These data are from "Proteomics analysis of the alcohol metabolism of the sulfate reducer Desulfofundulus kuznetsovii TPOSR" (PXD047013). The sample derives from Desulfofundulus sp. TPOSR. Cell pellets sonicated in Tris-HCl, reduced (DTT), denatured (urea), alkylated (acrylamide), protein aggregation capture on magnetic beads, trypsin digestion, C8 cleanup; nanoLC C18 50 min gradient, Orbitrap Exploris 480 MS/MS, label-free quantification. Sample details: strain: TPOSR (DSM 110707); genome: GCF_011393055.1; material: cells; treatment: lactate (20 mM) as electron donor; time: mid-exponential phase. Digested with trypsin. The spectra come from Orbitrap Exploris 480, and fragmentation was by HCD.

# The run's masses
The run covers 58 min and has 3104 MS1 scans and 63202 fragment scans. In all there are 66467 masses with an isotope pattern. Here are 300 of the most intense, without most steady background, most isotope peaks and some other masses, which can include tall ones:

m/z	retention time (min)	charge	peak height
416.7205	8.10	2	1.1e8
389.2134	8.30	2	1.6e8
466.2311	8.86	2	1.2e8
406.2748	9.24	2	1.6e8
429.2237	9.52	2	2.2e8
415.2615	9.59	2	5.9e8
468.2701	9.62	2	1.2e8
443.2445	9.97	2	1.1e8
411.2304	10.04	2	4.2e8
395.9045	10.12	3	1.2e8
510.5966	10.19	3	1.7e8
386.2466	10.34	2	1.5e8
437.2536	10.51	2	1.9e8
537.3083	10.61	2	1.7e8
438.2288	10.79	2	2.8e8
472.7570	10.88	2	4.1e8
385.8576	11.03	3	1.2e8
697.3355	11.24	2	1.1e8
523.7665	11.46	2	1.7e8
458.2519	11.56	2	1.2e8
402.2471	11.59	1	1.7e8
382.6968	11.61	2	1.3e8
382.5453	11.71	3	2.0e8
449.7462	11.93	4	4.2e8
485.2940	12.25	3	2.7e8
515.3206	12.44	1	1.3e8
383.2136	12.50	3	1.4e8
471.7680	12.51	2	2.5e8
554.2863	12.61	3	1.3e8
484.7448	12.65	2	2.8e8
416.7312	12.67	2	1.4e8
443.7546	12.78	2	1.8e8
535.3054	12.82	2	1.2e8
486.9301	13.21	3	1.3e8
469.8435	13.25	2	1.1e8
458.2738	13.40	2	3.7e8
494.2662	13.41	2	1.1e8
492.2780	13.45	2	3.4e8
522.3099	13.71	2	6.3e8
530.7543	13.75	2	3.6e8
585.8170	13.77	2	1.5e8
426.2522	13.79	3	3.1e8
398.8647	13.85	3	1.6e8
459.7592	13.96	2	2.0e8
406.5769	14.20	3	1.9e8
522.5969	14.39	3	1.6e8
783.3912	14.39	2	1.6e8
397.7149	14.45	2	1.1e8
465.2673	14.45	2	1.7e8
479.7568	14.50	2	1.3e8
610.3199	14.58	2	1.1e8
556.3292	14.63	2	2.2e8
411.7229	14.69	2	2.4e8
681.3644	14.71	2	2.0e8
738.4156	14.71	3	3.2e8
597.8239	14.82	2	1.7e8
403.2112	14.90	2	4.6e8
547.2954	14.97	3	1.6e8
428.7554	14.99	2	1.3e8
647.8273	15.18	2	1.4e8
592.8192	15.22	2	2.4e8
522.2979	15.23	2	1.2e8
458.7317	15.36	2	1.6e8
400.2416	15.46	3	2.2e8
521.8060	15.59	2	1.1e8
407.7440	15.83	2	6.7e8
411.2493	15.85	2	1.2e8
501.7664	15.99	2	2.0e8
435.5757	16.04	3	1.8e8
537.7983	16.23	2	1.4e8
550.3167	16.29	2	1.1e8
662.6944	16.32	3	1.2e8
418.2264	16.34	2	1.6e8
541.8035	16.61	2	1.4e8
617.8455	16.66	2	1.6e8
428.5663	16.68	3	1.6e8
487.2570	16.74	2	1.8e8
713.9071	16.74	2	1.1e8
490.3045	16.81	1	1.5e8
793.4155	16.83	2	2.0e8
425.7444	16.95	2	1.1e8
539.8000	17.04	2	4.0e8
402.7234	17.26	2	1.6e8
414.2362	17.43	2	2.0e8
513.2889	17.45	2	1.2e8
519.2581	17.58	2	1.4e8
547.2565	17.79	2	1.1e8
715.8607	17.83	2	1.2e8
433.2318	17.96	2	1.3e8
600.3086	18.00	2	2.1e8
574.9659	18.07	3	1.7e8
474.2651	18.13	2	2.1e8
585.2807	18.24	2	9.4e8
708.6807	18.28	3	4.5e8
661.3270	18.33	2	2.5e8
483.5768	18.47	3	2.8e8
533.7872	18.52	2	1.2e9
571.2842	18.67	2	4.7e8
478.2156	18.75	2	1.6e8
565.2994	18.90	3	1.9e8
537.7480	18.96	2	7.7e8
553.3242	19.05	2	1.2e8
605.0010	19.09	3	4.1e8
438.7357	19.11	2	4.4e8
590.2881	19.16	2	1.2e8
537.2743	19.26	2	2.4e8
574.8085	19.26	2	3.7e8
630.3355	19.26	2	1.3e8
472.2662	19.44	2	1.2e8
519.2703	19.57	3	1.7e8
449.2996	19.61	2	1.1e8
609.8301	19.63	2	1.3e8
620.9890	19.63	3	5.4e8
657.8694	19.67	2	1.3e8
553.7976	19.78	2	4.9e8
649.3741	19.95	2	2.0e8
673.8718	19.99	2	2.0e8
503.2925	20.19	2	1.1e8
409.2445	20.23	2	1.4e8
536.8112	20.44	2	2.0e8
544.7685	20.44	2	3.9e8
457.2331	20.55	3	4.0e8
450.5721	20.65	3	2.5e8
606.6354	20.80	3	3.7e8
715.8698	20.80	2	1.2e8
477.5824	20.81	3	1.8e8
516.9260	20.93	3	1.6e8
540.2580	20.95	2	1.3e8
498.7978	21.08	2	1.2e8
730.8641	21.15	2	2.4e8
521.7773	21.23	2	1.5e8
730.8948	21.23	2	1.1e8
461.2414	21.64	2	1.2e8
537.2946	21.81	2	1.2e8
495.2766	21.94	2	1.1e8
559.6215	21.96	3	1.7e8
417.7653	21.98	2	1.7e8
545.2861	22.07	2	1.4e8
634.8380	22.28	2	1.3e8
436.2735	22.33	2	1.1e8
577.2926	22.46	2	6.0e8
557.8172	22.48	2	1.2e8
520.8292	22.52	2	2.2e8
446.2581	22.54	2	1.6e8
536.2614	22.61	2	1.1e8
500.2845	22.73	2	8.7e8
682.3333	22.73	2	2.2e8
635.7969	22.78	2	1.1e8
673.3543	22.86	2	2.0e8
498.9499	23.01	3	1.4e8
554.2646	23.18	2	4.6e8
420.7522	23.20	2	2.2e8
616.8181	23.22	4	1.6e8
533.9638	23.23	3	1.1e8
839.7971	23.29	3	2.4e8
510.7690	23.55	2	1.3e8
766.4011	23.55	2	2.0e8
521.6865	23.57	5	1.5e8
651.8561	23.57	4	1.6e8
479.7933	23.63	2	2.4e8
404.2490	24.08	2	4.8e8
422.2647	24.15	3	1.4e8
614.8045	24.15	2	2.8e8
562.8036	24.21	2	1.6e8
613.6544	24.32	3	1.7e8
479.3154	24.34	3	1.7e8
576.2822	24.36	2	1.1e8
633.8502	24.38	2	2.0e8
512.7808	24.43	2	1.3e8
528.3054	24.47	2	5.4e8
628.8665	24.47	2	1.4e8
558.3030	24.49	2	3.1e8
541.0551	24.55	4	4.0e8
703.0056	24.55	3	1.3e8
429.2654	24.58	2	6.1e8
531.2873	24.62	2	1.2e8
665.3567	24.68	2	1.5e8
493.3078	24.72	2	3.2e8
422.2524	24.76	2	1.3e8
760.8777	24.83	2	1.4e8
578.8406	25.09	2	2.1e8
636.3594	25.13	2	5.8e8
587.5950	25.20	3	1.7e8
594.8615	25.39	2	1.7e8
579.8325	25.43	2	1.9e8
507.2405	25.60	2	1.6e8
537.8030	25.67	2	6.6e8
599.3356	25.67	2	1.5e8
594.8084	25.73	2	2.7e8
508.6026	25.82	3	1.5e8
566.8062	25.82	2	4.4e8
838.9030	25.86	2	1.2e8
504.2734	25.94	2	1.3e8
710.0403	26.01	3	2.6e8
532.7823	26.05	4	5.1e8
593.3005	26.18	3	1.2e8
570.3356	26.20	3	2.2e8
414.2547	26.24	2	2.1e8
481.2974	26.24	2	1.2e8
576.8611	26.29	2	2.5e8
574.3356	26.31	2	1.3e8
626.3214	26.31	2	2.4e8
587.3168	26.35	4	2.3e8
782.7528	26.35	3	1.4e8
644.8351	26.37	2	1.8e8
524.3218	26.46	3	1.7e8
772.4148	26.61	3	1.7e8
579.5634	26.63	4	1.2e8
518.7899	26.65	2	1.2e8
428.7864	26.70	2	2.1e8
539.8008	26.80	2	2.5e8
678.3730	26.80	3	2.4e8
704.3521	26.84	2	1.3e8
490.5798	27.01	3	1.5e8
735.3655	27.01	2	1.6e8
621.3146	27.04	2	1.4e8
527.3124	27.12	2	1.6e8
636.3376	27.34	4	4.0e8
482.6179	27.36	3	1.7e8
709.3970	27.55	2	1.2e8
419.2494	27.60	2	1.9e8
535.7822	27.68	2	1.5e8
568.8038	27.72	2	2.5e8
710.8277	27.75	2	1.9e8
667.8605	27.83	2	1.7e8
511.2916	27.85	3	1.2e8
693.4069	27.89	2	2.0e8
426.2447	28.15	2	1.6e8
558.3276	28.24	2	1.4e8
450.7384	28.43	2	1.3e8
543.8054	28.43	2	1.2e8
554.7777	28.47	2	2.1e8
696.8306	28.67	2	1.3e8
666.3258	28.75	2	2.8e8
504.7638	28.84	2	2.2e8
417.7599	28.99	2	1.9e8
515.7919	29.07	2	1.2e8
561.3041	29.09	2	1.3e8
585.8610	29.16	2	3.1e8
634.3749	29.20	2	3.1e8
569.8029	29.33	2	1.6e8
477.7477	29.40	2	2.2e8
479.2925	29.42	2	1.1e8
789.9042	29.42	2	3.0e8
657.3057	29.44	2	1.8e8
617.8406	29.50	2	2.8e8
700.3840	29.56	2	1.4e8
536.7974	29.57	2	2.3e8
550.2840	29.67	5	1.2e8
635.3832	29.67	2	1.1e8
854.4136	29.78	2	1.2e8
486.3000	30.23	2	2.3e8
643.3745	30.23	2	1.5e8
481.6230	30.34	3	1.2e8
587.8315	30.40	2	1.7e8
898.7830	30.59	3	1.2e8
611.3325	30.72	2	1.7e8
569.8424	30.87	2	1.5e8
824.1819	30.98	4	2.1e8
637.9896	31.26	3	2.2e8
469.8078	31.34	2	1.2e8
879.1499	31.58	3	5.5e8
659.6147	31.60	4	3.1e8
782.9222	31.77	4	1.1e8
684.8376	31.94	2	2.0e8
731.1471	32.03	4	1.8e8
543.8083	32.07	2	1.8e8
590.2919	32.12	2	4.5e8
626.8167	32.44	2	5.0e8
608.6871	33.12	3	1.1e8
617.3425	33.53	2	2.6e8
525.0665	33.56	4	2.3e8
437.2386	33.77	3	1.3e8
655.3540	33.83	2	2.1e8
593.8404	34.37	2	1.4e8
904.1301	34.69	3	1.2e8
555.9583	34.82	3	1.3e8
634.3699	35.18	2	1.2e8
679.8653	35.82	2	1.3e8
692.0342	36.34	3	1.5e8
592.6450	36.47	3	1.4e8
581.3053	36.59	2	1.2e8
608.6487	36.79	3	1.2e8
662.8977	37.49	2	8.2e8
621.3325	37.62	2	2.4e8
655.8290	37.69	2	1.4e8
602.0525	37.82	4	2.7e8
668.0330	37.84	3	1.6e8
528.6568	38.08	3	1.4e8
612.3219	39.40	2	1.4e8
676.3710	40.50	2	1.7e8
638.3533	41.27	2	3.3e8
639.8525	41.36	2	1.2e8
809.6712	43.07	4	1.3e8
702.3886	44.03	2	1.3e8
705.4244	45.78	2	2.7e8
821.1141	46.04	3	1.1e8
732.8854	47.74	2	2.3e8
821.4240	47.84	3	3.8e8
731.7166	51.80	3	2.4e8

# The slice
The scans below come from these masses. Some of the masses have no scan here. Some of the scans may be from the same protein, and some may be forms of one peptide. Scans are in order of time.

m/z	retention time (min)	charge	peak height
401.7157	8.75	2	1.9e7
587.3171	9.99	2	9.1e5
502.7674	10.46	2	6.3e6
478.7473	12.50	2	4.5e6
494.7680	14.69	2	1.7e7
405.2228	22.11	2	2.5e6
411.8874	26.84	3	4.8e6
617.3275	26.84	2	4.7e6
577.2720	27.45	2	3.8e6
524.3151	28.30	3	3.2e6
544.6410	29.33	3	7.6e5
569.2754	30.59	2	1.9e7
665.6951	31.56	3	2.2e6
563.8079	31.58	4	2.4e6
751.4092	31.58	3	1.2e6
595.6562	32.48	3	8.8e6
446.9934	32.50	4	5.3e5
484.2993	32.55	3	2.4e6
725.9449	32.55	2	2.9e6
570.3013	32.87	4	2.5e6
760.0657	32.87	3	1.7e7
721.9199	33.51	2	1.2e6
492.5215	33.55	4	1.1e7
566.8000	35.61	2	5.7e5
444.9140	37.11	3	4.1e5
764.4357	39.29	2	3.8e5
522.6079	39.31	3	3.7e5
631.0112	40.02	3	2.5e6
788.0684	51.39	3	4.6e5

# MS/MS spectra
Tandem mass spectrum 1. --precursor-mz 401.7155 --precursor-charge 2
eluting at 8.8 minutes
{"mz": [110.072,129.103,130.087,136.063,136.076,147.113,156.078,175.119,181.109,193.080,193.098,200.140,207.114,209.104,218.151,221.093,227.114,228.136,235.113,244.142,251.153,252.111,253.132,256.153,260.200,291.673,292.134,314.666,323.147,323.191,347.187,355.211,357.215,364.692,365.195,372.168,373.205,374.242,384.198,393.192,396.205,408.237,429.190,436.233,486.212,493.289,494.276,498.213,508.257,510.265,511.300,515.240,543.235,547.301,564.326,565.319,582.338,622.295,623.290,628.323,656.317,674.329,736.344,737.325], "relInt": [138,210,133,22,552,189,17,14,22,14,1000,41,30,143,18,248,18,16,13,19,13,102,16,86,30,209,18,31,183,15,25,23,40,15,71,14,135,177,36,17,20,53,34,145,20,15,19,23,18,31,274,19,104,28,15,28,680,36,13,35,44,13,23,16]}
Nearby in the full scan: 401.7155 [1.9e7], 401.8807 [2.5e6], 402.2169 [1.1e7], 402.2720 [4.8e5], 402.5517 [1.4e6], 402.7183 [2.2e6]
Best candidate: GYAHNIK, probability 0.99
Assignments: 147.113: y1 +K; 260.200: y2 +I; 374.242: y3 +N; 511.300: y4 +H; 256.153: y4++; 582.338: y5 +A; 291.673: y5++; 373.205: y6++ +Y; 221.093: b2 +GY; 292.134: b3 +A; 429.190: b4 +H; 543.235: b5 +N; 656.317: b6 +I; 129.103: y1-H2O; 130.087: y1-NH3; 357.215: y3-NH3; 493.289: y4-H2O; 494.276: y4-NH3; 364.692: y6-NH3++; 193.098: a2; 515.240: a5; 628.323: a6; 181.109: int(AH-CO); 200.140: int(NI-CO); 209.104: int(AH); 228.136: int(NI); 252.111: int(HN); 323.147: int(AHN); 365.195: int(HNI); 372.168: int(YAH); 436.233: int(AHNI); 486.212: int(YAHN); 110.072: Imm-H; 136.076: Imm-Y
Further peaks fit a co-eluting peptide: SRYTNNLHAK/3 at m/z 401.88, with 218.151: y2; 244.142: b2; 355.211: y3; 508.257: b4; 622.295: b5; 736.344: b6

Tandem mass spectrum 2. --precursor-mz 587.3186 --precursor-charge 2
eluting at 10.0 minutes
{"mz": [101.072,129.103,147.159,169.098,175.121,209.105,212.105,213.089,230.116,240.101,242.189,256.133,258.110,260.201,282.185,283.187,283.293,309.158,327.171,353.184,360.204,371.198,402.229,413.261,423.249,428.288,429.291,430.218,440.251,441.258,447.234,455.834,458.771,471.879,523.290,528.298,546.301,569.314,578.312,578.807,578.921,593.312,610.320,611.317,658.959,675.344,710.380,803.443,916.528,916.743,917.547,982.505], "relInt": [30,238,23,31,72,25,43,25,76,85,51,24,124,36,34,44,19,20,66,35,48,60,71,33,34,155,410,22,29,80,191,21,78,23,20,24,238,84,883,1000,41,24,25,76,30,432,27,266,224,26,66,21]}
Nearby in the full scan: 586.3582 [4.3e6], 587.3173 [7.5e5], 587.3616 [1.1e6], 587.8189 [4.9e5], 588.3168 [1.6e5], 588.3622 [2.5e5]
Best candidate: QELKEVSGQR, probability 0.99
Assignments: 175.121: y1 +R; 360.204: y3 +GQ; 447.234: y4 +S; 546.301: y5 +V; 675.344: y6 +E; 803.443: y7 +K; 402.229: y7++; 916.528: y8 +L; 458.771: y8++; 523.290: y9++ +E; 258.110: b2 +QE; 371.198: b3 +L; 528.298: y5-H2O; 240.101: b2-H2O; 353.184: b3-H2O; 610.320: b5-H2O; 611.317: b5-NH3; 710.380: b6-NH3; 982.505: b9-NH3; 101.072: a1; 230.116: a2; 578.312: parent-H2O++; 578.807: parent-NH3++; 242.189: int(LK)

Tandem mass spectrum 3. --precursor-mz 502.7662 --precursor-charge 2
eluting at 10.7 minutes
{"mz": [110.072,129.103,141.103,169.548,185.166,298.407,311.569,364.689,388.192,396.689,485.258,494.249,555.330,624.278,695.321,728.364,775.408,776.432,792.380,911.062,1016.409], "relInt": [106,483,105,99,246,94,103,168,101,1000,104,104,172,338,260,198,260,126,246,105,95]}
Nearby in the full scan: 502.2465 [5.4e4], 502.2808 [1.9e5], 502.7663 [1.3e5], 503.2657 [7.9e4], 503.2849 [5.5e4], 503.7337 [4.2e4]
Best candidate: LVPAGTGM[+15.9949]SR, probability 0.90
Assignments: 624.278: y6; 695.321: y7 +A; 792.380: y8 +P; 396.689: y8++; 728.364: y8-CH4SO; 364.689: y8-CH4SO++; 185.166: a2; 494.249: parent-NH3++

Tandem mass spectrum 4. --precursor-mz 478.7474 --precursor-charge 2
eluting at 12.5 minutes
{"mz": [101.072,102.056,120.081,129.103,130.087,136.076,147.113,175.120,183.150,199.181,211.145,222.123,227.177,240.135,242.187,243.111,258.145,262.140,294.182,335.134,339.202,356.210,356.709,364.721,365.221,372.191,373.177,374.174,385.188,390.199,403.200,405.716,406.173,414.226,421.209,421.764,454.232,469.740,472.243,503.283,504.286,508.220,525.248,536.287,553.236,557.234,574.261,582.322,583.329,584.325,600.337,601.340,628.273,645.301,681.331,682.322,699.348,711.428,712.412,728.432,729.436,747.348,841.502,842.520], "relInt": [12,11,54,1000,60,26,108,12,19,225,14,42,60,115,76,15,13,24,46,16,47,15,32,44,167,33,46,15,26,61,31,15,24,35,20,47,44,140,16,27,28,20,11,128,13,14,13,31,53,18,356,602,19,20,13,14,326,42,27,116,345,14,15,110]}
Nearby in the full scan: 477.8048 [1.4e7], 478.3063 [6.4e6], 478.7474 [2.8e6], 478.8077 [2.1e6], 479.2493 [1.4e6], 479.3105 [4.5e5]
Best candidate: EKYGNAFK, probability 0.99
Assignments: 147.113: y1 +K; 294.182: y2 +F; 365.221: y3 +A; 240.135: y4++ +N; 536.287: y5 +G; 699.348: y6 +Y; 414.226: y7++ +K; 258.145: b2 +EK; 421.209: b3 +Y; 129.103: y1-H2O; 130.087: y1-NH3; 682.322: y6-NH3; 405.716: y7-NH3++; 403.200: b3-H2O; 574.261: b5-H2O; 645.301: b6-H2O; 102.056: a1; 469.740: parent-H2O++; 243.111: int(GNA); 335.134: int(YGN); 406.173: int(YGNA); 120.081: Imm-F; 136.076: Imm-Y
Further peaks fit a co-eluting peptide: ILKPIQDK/2 at m/z 477.80, with 227.177: b2; 262.140: y2; 390.199: y3; 503.283: y4; 600.337: y5; 728.432: y6

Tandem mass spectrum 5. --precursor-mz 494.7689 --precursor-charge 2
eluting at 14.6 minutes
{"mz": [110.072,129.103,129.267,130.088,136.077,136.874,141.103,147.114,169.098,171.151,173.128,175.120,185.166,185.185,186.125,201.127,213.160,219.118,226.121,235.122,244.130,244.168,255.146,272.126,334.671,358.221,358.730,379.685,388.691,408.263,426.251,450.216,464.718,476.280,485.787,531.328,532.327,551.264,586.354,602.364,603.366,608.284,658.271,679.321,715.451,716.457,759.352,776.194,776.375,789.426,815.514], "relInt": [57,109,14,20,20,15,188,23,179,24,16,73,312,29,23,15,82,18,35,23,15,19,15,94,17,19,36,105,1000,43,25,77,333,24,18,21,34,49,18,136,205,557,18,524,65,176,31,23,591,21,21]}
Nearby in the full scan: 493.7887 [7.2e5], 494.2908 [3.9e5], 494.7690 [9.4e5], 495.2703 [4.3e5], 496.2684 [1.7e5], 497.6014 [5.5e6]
Relative to scan 3, this peptide measures about 15.99 Da lighter. Shifted by that mass, divided by the ion's charge: scan 3's y6 to 608.284, y7 to 679.321, y8 to 776.375, y8++ to 388.691.
Best candidate: LVPAGTGMSR, probability 0.99
Assignments: 175.120: y1 +R; 450.216: y4 +GMS; 551.264: y5 +T; 608.284: y6 +G; 679.321: y7 +A; 776.375: y8 +P; 388.691: y8++; 213.160: b2 +LV; 759.352: y8-NH3; 379.685: y8-H2O++; 185.166: a2; 141.103: int(PA-CO); 169.098: int(PA); 226.121: int(PAG)

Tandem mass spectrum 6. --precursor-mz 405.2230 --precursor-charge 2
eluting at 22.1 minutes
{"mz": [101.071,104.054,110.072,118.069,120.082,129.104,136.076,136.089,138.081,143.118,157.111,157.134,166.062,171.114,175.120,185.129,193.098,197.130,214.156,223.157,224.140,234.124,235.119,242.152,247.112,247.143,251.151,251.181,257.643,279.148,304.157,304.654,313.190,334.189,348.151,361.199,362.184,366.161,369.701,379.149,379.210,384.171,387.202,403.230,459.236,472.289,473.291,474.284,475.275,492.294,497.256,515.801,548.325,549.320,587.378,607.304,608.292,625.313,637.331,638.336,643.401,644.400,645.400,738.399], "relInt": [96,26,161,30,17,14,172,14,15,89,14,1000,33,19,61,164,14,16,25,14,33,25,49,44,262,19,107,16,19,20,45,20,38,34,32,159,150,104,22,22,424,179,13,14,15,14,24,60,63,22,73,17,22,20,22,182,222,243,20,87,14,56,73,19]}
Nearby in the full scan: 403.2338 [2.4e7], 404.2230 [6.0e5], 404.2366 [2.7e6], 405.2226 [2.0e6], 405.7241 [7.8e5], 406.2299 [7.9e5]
Best candidate: AIQIHPM, probability 0.98
Assignments: 247.112: y2 +PM; 384.171: y3 +H; 497.256: y4 +I; 625.313: y5 +Q; 738.399: y6 +I; 369.701: y6++; 185.129: b2 +AI; 313.190: b3 +Q; 366.161: y3-H2O; 608.292: y5-NH3; 157.134: a2; 214.156: int(IQ-CO); 223.157: int(IH-CO); 235.119: int(HP); 242.152: int(IQ); 251.151: int(IH); 379.210: int(QIH); 492.294: int(IQIH); 101.071: Imm-Q; 104.054: Imm-M; 110.072: Imm-H

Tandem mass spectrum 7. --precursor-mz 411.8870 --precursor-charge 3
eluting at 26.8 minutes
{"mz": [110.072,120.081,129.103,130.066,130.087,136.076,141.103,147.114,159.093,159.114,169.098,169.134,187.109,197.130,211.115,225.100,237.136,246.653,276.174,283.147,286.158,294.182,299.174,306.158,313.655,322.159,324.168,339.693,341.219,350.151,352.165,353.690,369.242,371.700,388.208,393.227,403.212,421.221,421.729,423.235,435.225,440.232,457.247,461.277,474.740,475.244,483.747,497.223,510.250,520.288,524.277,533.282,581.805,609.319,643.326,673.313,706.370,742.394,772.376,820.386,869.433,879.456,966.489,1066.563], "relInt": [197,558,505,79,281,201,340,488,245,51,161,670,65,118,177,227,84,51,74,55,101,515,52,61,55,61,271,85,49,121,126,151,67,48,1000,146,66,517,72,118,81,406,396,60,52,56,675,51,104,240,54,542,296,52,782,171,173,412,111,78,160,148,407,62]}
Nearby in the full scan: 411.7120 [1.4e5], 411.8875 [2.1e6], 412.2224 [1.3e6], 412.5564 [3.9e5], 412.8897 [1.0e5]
Best candidate: APVSHVWYFK, probability 0.99
Assignments: 147.114: y1 +K; 294.182: y2 +F; 457.247: y3 +Y; 643.326: y4 +W; 742.394: y5 +V; 371.700: y5++; 879.456: y6 +H; 440.232: y6++; 966.489: y7 +S; 483.747: y7++; 533.282: y8++ +V; 581.805: y9++ +P; 388.208: y9+++; 169.098: b2 +AP; 129.103: y1-H2O; 130.087: y1-NH3; 276.174: y2-H2O; 313.655: y4-NH3++; 474.740: y7-H2O++; 524.277: y8-H2O++; 141.103: a2; 159.114: int(VS-CO); 169.134: int(PV-CO); 187.109: int(VS); 197.130: int(PV); 225.100: int(SH); 237.136: int(HV); 286.158: int(VW); 306.158: int(VSH-H2O); 322.159: int(WY-CO); 324.168: int(VSH); 350.151: int(WY); 421.221: int(PVSH); 423.235: int(VSHV); 497.223: int(WYF); 510.250: int(SHVW); 520.288: int(PVSHV); 706.370: int(PVSHVW); 110.072: Imm-H; 120.081: Imm-F; 136.076: Imm-Y; 159.093: Imm-W; 475.244: y7-H2O++ M+1

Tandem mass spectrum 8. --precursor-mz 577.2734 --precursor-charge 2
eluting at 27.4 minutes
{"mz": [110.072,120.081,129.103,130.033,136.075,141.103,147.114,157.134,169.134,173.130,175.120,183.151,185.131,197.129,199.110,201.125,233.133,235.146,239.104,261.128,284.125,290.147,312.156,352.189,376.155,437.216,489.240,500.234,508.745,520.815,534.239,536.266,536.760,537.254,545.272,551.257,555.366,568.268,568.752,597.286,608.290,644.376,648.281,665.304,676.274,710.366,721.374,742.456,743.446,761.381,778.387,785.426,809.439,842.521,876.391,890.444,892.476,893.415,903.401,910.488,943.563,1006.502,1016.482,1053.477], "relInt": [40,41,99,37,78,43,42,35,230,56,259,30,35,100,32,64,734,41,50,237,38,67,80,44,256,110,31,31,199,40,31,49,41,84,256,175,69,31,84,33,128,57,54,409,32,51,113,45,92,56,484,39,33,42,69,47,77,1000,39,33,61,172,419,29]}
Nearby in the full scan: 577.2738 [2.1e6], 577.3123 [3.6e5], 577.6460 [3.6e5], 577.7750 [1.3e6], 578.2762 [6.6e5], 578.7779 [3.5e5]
Best candidate: M[+15.9949]LDLNNFDR, probability 0.99
Assignments: 175.120: y1 +R; 290.147: y2 +D; 437.216: y3 +F; 551.257: y4 +N; 665.304: y5 +N; 778.387: y6 +L; 893.415: y7 +D; 1006.502: y8 +L; 261.128: b2 +M[+15.9949]L; 376.155: b3 +D; 489.240: b4 +L; 648.281: y5-NH3; 876.391: y7-NH3; 197.129: b2-CH4SO; 312.156: b3-CH4SO; 233.133: a2; 545.272: parent-CH4SO++; 568.268: parent-H2O++; 120.081: Imm-F

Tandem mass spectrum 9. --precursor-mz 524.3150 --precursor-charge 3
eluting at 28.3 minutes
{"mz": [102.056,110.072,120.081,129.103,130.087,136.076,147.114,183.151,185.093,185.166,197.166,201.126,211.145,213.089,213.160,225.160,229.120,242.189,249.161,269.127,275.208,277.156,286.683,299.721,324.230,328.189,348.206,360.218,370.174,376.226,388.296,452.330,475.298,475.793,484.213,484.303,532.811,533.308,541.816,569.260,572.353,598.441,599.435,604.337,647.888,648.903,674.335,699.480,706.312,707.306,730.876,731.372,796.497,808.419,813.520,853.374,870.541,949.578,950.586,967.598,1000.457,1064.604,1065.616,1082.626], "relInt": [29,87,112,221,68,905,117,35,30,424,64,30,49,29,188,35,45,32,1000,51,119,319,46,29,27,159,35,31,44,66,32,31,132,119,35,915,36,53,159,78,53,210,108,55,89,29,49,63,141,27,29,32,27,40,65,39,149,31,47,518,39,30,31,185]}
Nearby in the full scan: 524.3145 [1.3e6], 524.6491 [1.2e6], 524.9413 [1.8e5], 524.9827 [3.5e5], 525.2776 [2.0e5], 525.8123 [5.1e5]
Best candidate: YIVIDPGNTPLIKK, probability 0.99
Assignments: 147.114: y1 +K; 275.208: y2 +K; 388.296: y3 +I; 598.441: y5 +PL; 299.721: y5++; 699.480: y6 +T; 813.520: y7 +N; 870.541: y8 +G; 967.598: y9 +P; 484.303: y9++; 1082.626: y10 +D; 541.816: y10++; 647.888: y12++ +VI; 277.156: b2 +YI; 376.226: b3 +V; 604.337: b5 +ID; 129.103: y1-H2O; 130.087: y1-NH3; 796.497: y7-NH3; 949.578: y9-H2O; 475.298: y9-H2O++; 475.793: y9-NH3++; 1064.604: y10-H2O; 532.811: y10-H2O++; 533.308: y10-NH3++; 249.161: a2; 183.151: int(PL-CO); 185.093: int(DP-CO); 185.166: int(IV-CO); 201.126: int(ID-CO); 211.145: int(PL); 213.089: int(DP); 213.160: int(IV); 229.120: int(ID); 242.189: int(IK); 269.127: int(PGN); 324.230: int(PLI); 328.189: int(VID); 370.174: int(PGNT); 136.076: Imm-Y; 1065.616: y10-H2O M+1

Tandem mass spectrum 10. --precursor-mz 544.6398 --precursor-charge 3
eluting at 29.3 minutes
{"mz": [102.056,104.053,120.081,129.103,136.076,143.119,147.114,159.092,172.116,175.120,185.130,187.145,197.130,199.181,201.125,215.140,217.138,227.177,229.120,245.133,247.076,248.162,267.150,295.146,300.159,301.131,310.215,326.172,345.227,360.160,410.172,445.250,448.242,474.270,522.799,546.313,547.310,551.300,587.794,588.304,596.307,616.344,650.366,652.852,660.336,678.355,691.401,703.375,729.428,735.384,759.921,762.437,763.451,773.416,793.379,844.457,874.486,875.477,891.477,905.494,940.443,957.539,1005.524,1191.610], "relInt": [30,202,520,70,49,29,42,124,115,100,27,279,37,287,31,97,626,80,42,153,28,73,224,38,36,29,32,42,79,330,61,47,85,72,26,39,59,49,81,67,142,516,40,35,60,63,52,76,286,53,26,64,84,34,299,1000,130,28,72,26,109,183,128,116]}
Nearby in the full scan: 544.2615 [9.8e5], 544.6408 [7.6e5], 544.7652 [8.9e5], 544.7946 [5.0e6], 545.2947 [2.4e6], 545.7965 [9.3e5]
Best candidate: IITIWNEATDKVTK, probability 0.99
Assignments: 147.114: y1 +K; 248.162: y2 +T; 691.401: y6; 762.437: y7 +A; 891.477: y8 +E; 1005.524: y9 +N; 1191.610: y10 +W; 596.307: y10++; 652.852: y11++ +I; 703.375: y12++ +T; 759.921: y13++ +I; 227.177: b2 +II; 129.103: y1-H2O; 587.794: y10-NH3++; 310.215: b3-H2O; 199.181: a2; 102.056: Imm-E; 159.092: Imm-W
Further peaks fit a co-eluting peptide: MLDLAAEGIR/2 at m/z 544.79, with 175.120: y1; 245.133: b2; 345.227: y3; 360.160: b3; 474.270: y4; 616.344: y6; 729.428: y7; 844.457: y8; 957.539: y9

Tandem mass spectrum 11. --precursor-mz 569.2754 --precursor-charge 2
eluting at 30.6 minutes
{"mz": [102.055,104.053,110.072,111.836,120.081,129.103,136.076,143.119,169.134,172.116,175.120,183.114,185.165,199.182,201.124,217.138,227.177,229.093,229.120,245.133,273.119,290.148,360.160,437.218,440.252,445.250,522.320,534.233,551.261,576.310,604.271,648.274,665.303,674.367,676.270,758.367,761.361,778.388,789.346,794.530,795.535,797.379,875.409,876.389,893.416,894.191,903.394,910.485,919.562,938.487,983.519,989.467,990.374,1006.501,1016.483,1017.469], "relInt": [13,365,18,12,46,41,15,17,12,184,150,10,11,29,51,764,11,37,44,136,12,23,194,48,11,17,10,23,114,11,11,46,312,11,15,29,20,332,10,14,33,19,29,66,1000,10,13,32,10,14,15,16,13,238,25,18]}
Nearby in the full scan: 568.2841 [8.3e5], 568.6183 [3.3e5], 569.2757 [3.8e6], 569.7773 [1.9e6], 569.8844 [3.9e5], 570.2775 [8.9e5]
Relative to scan 8, this peptide measures about 16.00 Da lighter. Shared peaks include scan 8's y1, y2, y3, y4, y5, y6, y7 and y8. Shifted by that mass: scan 8's b2 to 245.133, b3 to 360.160.
Best candidate: MLDLNNFDR, probability 0.99
Assignments: 175.120: y1 +R; 290.148: y2 +D; 437.218: y3 +F; 551.261: y4 +N; 665.303: y5 +N; 778.388: y6 +L; 893.416: y7 +D; 1006.501: y8 +L; 245.133: b2 +ML; 360.160: b3 +D; 273.119: y2-NH3; 534.233: y4-NH3; 648.274: y5-NH3; 761.361: y6-NH3; 875.409: y7-H2O; 876.389: y7-NH3; 989.467: y8-NH3; 217.138: a2; 201.124: int(LD-CO); 229.093: int(NN); 229.120: int(LD); 104.053: Imm-M; 120.081: Imm-F

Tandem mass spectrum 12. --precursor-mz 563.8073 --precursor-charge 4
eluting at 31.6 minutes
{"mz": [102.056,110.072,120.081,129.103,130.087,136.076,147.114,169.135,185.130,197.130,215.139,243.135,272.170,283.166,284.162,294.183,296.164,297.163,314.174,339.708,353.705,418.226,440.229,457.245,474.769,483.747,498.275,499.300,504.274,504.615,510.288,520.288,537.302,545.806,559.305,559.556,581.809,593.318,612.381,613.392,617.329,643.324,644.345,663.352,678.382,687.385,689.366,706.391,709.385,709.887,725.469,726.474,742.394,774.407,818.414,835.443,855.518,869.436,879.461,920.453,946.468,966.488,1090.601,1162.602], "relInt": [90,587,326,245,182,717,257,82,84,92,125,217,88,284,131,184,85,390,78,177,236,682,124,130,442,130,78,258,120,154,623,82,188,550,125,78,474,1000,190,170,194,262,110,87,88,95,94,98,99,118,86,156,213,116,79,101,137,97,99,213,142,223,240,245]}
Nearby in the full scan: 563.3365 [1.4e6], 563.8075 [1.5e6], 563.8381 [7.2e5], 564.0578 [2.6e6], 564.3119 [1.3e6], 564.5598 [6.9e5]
Against scan 7, this peptide measures about 1018.56 Da heavier. Shared peaks include scan 7's y3, y4, y5, y6, y6++, y7, y7++ and y9++.
Best candidate: ERLGHIELAAPVSHVWYFK, probability 0.98
Assignments: 147.114: y1 +K; 294.183: y2 +F; 457.245: y3 +Y; 643.324: y4 +W; 742.394: y5 +V; 879.461: y6 +H; 440.229: y6++; 966.488: y7 +S; 483.747: y7++; 1162.602: y9 +PV; 581.809: y9++; 617.329: y10++ +A; 709.385: y12++ +LA; 593.318: b5; 297.163: b5++; 706.391: b6 +I; 353.705: b6++; 835.443: b7 +E; 418.226: b7++; 474.769: b8++ +L; 510.288: b9++ +A; 1090.601: b10 +A; 545.806: b10++; 687.385: b13++ +PVS; 504.274: b14+++ +H; 537.302: b15+++ +V; 129.103: y1-H2O; 130.087: y1-NH3; 689.366: b6-NH3; 818.414: b7-NH3; 678.382: b13-H2O++; 102.056: a1; 559.305: parent-H2O++++; 559.556: parent-NH3++++; 169.135: int(PV-CO); 185.130: int(LA); 197.130: int(PV); 215.139: int(IE-CO); 243.135: int(IE); 284.162: int(PVS); 314.174: int(ELA); 520.288: int(PVSHV); 110.072: Imm-H; 120.081: Imm-F; 136.076: Imm-Y; 709.887: y12++ M+1

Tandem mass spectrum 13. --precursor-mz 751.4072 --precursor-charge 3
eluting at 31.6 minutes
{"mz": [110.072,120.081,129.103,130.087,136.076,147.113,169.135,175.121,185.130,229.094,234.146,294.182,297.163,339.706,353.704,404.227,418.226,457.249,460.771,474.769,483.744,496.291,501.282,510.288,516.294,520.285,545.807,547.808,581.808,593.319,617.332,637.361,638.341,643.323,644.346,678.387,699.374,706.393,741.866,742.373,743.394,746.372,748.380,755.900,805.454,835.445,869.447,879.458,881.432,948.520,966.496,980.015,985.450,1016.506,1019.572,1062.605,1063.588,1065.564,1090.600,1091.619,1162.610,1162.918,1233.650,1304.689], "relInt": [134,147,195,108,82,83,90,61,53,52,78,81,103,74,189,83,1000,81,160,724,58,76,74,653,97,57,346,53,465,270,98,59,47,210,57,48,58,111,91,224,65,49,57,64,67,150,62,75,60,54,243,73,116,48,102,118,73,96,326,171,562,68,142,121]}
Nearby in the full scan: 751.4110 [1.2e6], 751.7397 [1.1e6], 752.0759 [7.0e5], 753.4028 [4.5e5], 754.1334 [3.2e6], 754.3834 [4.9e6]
Same neutral mass as scan 12, at another charge and at about the same time. Shared peaks include that scan's y3, y4, y6, y7, y7++, y9, y9++ and y10++.
Best candidate: ERLGHIELAAPVSHVWYFK, probability 0.98
Assignments: 147.113: y1 +K; 294.182: y2 +F; 457.249: y3 +Y; 643.323: y4 +W; 879.458: y6 +HV; 966.496: y7 +S; 483.744: y7++; 1065.564: y8 +V; 1162.610: y9 +P; 581.808: y9++; 1233.650: y10 +A; 617.332: y10++; 1304.689: y11 +A; 593.319: b5; 297.163: b5++; 706.393: b6 +I; 353.704: b6++; 835.445: b7 +E; 418.226: b7++; 948.520: b8 +L; 474.769: b8++; 1019.572: b9 +A; 510.288: b9++; 1090.600: b10 +A; 545.807: b10++; 755.900: b14++; 805.454: b15++ +V; 980.015: b17++ +WY; 129.103: y1-H2O; 130.087: y1-NH3; 501.282: b9-H2O++; 678.387: b13-H2O++; 1062.605: a10; 185.130: int(LA); 110.072: Imm-H; 120.081: Imm-F; 136.076: Imm-Y

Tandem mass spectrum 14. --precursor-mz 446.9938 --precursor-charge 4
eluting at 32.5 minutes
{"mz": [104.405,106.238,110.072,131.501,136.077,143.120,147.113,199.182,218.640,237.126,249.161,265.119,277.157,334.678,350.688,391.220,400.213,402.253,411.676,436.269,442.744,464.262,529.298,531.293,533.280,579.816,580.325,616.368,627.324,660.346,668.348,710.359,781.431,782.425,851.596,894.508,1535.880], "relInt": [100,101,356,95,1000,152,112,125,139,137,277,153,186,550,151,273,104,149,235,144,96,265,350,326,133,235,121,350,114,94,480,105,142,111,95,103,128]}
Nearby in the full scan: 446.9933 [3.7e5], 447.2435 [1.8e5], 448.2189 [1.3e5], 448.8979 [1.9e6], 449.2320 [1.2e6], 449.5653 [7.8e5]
Best candidate: GLHGVYTYLLHEVQR, probability 0.99
Assignments: 402.253: y3 +VQR; 531.293: y4 +E; 668.348: y5 +H; 334.678: y5++; 781.431: y6 +L; 391.220: y6++; 894.508: y7 +L; 529.298: y8++ +Y; 579.816: y9++ +T; 464.262: b5; 627.324: b6 +Y; 710.359: b7-H2O; 143.120: a2; 436.269: a5; 249.161: int(YL-CO); 265.119: int(YT); 277.157: int(YL); 110.072: Imm-H; 136.077: Imm-Y

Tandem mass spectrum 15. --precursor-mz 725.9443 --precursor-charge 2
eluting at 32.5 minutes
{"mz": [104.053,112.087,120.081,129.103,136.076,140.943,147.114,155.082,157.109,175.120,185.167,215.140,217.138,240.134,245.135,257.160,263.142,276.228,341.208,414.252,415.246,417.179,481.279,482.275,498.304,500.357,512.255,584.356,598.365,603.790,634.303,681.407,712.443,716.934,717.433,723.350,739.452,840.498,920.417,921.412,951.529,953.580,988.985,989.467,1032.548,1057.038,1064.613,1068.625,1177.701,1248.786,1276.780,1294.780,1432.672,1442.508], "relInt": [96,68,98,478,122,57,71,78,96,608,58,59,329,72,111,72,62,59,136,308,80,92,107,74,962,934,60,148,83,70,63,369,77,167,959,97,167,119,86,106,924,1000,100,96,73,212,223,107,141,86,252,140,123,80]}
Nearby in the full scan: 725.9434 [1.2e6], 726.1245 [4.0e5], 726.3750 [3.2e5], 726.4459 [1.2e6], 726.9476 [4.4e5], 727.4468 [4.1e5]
Best candidate: RLLDLGAPDIIVR, probability 0.99
Assignments: 175.120: y1 +R; 500.357: y4 +IIV; 712.443: y6 +PD; 840.498: y8 +GA; 953.580: y9 +L; 1068.625: y10 +D; 1294.780: y12 +LL; 498.304: b4; 739.452: b7 +LGA; 951.529: b9 +PD; 1064.613: b10 +I; 1177.701: b11 +I; 1276.780: b12 +V; 157.109: y1-H2O; 257.160: y2-NH3; 598.365: y5-NH3; 481.279: b4-NH3; 716.934: parent-H2O++; 717.433: parent-NH3++; 112.087: Imm-R-NH3

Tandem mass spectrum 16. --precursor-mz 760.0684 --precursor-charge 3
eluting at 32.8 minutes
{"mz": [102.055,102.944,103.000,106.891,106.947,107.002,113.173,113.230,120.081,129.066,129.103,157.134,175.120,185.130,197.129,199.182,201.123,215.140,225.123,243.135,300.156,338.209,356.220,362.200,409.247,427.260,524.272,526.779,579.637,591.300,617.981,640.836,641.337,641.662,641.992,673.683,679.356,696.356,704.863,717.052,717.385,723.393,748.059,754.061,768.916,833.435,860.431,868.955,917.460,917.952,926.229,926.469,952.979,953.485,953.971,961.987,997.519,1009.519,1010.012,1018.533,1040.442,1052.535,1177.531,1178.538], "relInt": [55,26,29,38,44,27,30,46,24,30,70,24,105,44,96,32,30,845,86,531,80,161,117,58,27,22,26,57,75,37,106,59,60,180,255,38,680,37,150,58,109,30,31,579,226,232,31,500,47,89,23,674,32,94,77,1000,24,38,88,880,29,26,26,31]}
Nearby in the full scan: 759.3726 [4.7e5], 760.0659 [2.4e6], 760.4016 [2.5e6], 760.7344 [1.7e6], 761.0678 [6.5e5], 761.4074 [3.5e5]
Best candidate: EILADAEKQVETVETQYRR, probability 0.99
Assignments: 175.120: y1 +R; 723.393: y5; 362.200: y5++; 526.779: y8++ +TVE; 591.300: y9++ +E; 640.836: y10++ +V; 704.863: y11++ +Q; 768.916: y12++ +K; 833.435: y13++ +E; 868.955: y14++ +A; 926.469: y15++ +D; 961.987: y16++ +A; 641.662: y16+++; 1018.533: y17++ +L; 679.356: y17+++; 717.052: y18+++ +I; 243.135: b2 +EI; 356.220: b3 +L; 427.260: b4 +A; 696.356: y11-NH3++; 917.460: y15-H2O++; 917.952: y15-NH3++; 952.979: y16-H2O++; 1009.519: y17-H2O++; 1010.012: y17-NH3++; 225.123: b2-H2O; 338.209: b3-H2O; 409.247: b4-H2O; 524.272: b5-H2O; 102.055: a1; 215.140: a2; 754.061: parent-H2O+++; 157.134: int(LA-CO); 185.130: int(LA); 201.123: int(TV); 300.156: int(LAD); 641.337: y10++ M+1; 641.992: y16+++ M+1; 717.385: y18+++ M+1

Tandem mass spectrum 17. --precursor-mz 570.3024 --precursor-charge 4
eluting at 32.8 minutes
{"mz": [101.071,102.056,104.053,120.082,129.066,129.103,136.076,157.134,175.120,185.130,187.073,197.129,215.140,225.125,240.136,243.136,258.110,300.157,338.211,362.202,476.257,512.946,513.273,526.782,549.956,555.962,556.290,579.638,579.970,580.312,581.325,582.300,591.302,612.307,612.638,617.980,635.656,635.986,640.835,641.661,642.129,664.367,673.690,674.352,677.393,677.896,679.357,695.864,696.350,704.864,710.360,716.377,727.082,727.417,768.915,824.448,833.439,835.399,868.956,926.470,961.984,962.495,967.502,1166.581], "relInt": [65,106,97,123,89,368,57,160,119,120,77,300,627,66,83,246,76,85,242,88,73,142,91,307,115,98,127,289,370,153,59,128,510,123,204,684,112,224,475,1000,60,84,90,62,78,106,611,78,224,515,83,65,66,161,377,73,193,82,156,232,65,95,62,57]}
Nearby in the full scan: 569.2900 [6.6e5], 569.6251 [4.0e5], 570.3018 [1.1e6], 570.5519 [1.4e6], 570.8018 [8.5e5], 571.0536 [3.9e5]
The same neutral mass as scan 16, at another charge and at about the same time. Recurring here: that scan's y11++, y12++, y13++, y14++, y15++, y16++, y16+++ and y17+++.
Best candidate: EILADAEKQVETVETQYRR, probability 0.99
Assignments: 175.120: y1 +R; 362.202: y5++; 476.257: y7++ +VE; 526.782: y8++ +T; 591.302: y9++ +E; 640.835: y10++ +V; 704.864: y11++ +Q; 768.915: y12++ +K; 512.946: y12+++; 833.439: y13++ +E; 555.962: y13+++; 868.956: y14++ +A; 579.638: y14+++; 926.470: y15++ +D; 617.980: y15+++; 961.984: y16++ +A; 641.661: y16+++; 679.357: y17+++ +L; 243.136: b2 +EI; 582.300: y9-H2O++; 695.864: y11-H2O++; 696.350: y11-NH3++; 225.125: b2-H2O; 338.211: b3-H2O; 102.056: a1; 215.140: a2; 157.134: int(LA-CO); 185.130: int(LA); 187.073: int(AD); 258.110: int(ADA); 300.157: int(LAD); 101.071: Imm-Q; 136.076: Imm-Y; 579.970: y14+++ M+1

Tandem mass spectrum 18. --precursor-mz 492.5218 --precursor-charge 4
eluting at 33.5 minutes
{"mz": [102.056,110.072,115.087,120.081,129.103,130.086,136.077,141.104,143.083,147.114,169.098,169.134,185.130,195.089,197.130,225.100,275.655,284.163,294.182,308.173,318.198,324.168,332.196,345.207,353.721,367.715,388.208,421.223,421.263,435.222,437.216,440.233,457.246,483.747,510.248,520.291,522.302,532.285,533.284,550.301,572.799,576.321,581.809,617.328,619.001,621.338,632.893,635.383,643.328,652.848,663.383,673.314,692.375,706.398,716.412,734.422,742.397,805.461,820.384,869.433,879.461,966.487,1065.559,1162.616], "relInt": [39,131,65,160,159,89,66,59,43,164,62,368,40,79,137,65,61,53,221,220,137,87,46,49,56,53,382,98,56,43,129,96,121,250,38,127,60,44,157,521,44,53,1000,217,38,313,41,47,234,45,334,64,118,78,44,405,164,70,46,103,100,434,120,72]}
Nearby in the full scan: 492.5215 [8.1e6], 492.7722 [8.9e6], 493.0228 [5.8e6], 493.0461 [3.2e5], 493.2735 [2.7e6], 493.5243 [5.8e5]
Relative to scan 13, this peptide measures about 285.14 Da lighter. The peaks in common include scan 13's y4, y6, y7, y7++, y8, y9, y9++ and y10++. Shifted by that mass, divided by the ion's charge: that scan's b5 to 308.173 (b3 here), b7 to 550.301 (b5 here), b7++ to 275.655 (b5++ here), b8 to 663.383 (b6 here), b8++ to 332.196 (b6++ here).
Best candidate: LGHIELAAPVSHVWYFK, probability 0.99
Assignments: 147.114: y1 +K; 294.182: y2 +F; 457.246: y3 +Y; 643.328: y4 +W; 742.397: y5 +V; 879.461: y6 +H; 440.233: y6++; 966.487: y7 +S; 483.747: y7++; 1065.559: y8 +V; 533.284: y8++; 1162.616: y9 +P; 581.809: y9++; 388.208: y9+++; 617.328: y10++ +A; 652.848: y11++ +A; 308.173: b3 +LGH; 421.263: b4 +I; 550.301: b5 +E; 275.655: b5++; 663.383: b6 +L; 332.196: b6++; 734.422: b7 +A; 367.715: b7++; 805.461: b8 +A; 129.103: y1-H2O; 130.086: y1-NH3; 572.799: y9-H2O++; 532.285: b5-H2O; 716.412: b7-H2O; 115.087: int(AA-CO); 141.104: int(AP-CO); 143.083: int(AA); 169.098: int(AP); 169.134: int(PV-CO); 185.130: int(LA); 195.089: int(GH); 197.130: int(PV); 225.100: int(SH); 284.163: int(PVS); 324.168: int(VSH); 421.223: int(PVSH); 437.216: int(GHIE); 510.248: int(SHVW); 520.291: int(PVSHV); 102.056: Imm-E; 110.072: Imm-H; 120.081: Imm-F; 136.077: Imm-Y

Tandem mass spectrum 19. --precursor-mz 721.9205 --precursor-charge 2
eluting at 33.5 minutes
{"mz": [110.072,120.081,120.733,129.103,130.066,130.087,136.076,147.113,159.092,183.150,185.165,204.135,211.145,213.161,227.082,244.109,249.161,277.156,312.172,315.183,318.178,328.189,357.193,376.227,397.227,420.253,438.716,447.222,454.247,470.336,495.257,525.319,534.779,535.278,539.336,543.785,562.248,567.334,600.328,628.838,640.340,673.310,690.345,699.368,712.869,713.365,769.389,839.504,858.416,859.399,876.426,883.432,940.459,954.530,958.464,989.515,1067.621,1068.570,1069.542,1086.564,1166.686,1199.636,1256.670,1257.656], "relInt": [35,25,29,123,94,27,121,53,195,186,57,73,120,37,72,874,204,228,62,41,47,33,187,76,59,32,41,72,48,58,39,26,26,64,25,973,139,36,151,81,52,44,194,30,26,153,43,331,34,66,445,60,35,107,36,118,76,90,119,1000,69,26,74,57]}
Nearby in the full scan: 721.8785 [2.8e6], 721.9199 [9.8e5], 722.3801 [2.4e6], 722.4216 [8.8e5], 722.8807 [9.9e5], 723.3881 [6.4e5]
Against scan 9, this peptide measures about 128.10 Da lighter. Recurring here: scan 9's b2, b3 and y1. Shifted by that mass, divided by the ion's charge: that scan's y5 to 470.336 (y4 here), y9 to 839.504 (y8 here), y9++ to 420.253 (y8++ here), y10 to 954.530 (y9 here).
Best candidate: YIVIDPGNTPLIK, probability 0.99
Assignments: 147.113: y1 +K; 470.336: y4 +PLI; 839.504: y8; 420.253: y8++; 954.530: y9 +D; 1067.621: y10 +I; 1166.686: y11 +V; 277.156: b2 +YI; 376.227: b3 +V; 129.103: y1-H2O; 130.087: y1-NH3; 249.161: a2; 136.076: Imm-Y

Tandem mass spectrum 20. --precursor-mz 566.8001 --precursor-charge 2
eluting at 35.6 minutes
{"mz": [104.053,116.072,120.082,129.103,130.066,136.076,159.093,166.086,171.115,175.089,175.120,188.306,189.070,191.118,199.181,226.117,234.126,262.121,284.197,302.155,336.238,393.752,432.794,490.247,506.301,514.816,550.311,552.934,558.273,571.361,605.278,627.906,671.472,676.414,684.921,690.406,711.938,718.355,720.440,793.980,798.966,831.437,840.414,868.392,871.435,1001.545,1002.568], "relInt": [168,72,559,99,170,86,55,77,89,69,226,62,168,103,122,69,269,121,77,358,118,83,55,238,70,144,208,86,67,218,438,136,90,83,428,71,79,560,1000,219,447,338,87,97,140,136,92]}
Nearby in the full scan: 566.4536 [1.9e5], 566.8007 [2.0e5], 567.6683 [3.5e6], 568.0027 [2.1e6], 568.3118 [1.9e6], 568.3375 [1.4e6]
Best candidate: MGLLLDMSPR, probability 0.99
Assignments: 175.120: y1 +R; 490.247: y4 +MSP; 605.278: y5 +D; 718.355: y6 +L; 831.437: y7 +L; 1001.545: y9 +GL; 189.070: b2 +MG; 302.155: b3 +L; 284.197: int(GLL); 104.053: Imm-M

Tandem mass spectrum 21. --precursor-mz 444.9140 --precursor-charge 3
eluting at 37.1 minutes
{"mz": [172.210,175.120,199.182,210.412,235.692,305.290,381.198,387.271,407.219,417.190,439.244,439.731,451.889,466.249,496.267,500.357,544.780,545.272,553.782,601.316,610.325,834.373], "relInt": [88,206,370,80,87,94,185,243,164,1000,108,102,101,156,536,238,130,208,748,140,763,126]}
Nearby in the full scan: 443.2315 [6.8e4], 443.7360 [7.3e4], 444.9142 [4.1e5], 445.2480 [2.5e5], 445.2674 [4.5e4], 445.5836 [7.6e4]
Best candidate: LLDLGAPDIIVR with a calcium ion in place of two protons (+37.947 Da) (unlocalised), probability 0.90
Assignments: 175.120: y1 +R; 387.271: y3 +IV; 500.357: y4 +I; 439.731: y8++; 496.267: y9++ +L; 553.782: y10++ +D; 610.325: y11++ +L; 407.219: y11+++; 544.780: y10-H2O++; 545.272: y10-NH3++; 601.316: y11-H2O++; 199.182: a2

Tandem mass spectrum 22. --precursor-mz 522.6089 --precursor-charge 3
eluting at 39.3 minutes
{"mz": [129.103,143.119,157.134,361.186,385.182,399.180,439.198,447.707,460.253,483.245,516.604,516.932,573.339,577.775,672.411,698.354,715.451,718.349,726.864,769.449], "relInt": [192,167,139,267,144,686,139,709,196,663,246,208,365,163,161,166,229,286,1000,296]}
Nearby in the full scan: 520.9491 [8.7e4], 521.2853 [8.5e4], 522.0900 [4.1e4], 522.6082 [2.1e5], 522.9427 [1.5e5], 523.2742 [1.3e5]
Best candidate: LGIQAFEPVLVEGR plus a calcium ion in place of two protons (+37.947 Da), site not determined, probability 0.90
Assignments: 361.186: y3 +EGR; 460.253: y4 +V; 573.339: y5 +L; 672.411: y6 +V; 769.449: y7 +P; 577.775: y10++ +AFE[+37.9469]; 698.354: y12++ +IQ; 726.864: y13++ +G; 718.349: y13-NH3++; 143.119: a2; 516.604: parent-H2O+++; 516.932: parent-NH3+++

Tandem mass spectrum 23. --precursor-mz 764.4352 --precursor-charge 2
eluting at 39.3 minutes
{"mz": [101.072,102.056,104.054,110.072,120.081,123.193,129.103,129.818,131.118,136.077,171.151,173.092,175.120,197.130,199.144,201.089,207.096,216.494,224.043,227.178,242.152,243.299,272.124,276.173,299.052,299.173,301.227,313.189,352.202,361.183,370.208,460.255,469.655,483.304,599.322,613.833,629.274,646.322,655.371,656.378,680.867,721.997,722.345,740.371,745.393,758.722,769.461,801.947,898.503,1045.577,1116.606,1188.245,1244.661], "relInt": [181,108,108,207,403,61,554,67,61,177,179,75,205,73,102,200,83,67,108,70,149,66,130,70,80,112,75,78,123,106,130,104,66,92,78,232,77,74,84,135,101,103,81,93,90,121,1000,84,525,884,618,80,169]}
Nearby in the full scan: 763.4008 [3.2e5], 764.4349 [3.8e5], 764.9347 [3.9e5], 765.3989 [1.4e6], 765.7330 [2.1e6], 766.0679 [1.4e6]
Against scan 22, this peptide measures about 37.95 Da lighter. The peaks in common include that scan's y3, y4 and y7.
Best candidate: LGIQAFEPVLVEGR, probability 0.99
Assignments: 175.120: y1 +R; 361.183: y3 +EG; 460.255: y4 +V; 769.461: y7 +PVL; 898.503: y8 +E; 1045.577: y9 +F; 1116.606: y10 +A; 1244.661: y11 +Q; 655.371: y6-NH3; 613.833: y11-H2O++; 197.130: int(PV); 242.152: int(IQ); 299.173: int(GIQ); 313.189: int(IQA); 370.208: int(GIQA); 101.072: Imm-Q; 102.056: Imm-E; 120.081: Imm-F

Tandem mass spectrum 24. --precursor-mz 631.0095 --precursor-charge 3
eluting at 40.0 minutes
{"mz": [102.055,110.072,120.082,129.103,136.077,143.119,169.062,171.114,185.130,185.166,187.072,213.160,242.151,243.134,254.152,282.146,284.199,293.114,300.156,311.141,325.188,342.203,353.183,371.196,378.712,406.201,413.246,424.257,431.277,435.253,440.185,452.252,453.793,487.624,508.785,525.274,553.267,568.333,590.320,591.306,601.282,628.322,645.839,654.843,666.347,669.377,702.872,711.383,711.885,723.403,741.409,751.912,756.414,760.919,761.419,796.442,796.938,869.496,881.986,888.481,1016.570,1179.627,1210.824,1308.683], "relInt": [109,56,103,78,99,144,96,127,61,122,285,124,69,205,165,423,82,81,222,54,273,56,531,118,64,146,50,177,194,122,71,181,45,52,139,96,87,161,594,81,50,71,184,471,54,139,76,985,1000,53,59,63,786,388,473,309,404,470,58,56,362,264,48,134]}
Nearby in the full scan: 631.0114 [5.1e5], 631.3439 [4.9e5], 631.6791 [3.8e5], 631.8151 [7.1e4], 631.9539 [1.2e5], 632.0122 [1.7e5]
Best candidate: EGLAVLEYFISTHGARK, probability 0.99
Assignments: 431.277: y4; 568.333: y5 +H; 669.377: y6 +T; 756.414: y7 +S; 378.712: y7++; 869.496: y8 +I; 435.253: y8++; 1016.570: y9 +F; 508.785: y9++; 1179.627: y10 +Y; 590.320: y10++; 1308.683: y11 +E; 654.843: y11++; 711.383: y12++ +L; 760.919: y13++ +V; 796.442: y14++ +A; 187.072: b2 +EG; 300.156: b3 +L; 371.196: b4 +A; 129.103: y1-H2O; 645.839: y11-H2O++; 702.872: y12-NH3++; 751.912: y13-H2O++; 169.062: b2-H2O; 282.146: b3-H2O; 353.183: b4-H2O; 452.252: b5-H2O; 102.055: a1; 143.119: int(GL-CO); 171.114: int(GL); 185.130: int(LA); 185.166: int(VL-CO); 213.160: int(VL); 242.151: int(GLA); 243.134: int(LE); 284.199: int(LAV); 293.114: int(EY); 311.141: int(YF); 342.203: int(VLE); 406.201: int(LEY); 440.185: int(EYF); 553.267: int(LEYF); 110.072: Imm-H; 120.082: Imm-F; 136.077: Imm-Y; 711.885: y12++ M+1; 761.419: y13++ M+1; 796.938: y14++ M+1

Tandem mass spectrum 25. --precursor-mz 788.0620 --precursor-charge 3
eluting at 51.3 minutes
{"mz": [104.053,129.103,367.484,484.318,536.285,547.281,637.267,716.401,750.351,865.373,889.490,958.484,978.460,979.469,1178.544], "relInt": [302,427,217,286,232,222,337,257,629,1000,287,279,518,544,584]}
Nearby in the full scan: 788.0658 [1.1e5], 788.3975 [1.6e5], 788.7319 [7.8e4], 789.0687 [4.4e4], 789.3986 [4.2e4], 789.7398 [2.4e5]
Best candidate: AGMGAEAIKELLAEIDLDEMSR, probability 0.90
Assignments: 637.267: y5; 750.351: y6 +L; 865.373: y7 +D; 978.460: y8 +I; 1178.544: y10 +AE; 958.484: b10; 536.285: b11++ +L; 484.318: int(IKEL); 104.053: Imm-M; 979.469: y8 M+1

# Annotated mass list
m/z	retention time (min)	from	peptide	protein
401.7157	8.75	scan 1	GYAHNIK	rpoC
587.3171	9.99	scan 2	QELKEVSGQR	rpoC
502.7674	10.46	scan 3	LVPAGTGM[+15.9949]SR	rpoC
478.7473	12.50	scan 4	EKYGNAFK	rpoC
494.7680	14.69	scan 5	LVPAGTGMSR	rpoC
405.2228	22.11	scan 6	AIQIHPM	rpoC
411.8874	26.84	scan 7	APVSHVWYFK	rpoC
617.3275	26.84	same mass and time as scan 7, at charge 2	APVSHVWYFK	rpoC
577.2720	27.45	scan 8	M[+15.9949]LDLNNFDR	rpoC
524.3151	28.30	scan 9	YIVIDPGNTPLIKK	rpoC
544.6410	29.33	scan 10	IITIWNEATDKVTK	rpoC
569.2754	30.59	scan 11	MLDLNNFDR	rpoC
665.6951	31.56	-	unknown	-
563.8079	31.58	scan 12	ERLGHIELAAPVSHVWYFK	rpoC
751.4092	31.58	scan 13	ERLGHIELAAPVSHVWYFK	rpoC
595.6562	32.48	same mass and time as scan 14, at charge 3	GLHGVYTYLLHEVQR	rpoC
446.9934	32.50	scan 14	GLHGVYTYLLHEVQR	rpoC
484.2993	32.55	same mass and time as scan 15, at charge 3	RLLDLGAPDIIVR	rpoC
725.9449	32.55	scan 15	RLLDLGAPDIIVR	rpoC
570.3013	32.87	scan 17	EILADAEKQVETVETQYRR	rpoC
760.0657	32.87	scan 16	EILADAEKQVETVETQYRR	rpoC
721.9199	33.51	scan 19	YIVIDPGNTPLIK	rpoC
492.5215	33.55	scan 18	LGHIELAAPVSHVWYFK	rpoC
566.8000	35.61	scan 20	MGLLLDMSPR	rpoC
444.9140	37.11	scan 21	LLDLGAPDIIVR plus a calcium ion in place of two protons (+37.947 Da), site not determined	rpoC
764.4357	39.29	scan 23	LGIQAFEPVLVEGR	rpoC
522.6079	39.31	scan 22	LGIQAFEPVLVEGR with a calcium ion in place of two protons (+37.947 Da) (unlocalised)	rpoC
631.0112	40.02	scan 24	EGLAVLEYFISTHGARK	rpoC
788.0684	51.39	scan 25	AGMGAEAIKELLAEIDLDEMSR	rpoC

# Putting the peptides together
- Scans 1, 2, 3, 4, 5, 6, 7, 8, 9, 10, 11, 12, 13, 14, 15, 16, 17, 18, 19, 20, 21, 22, 23, 24 and 25: 20 peptides of DNA-directed RNA polymerase subunit beta' (rpoC, A0A1M6LZ86, Desulfofundulus thermosubterraneus). These scans cover residues 1-9, 90-108, 114-123, 134-147, 160-189, 193-202, 270-282, 378-384, 421-441, 627-645, 657-670, 725-741, 994-1008 and 1125-1134 of its 1169 residues.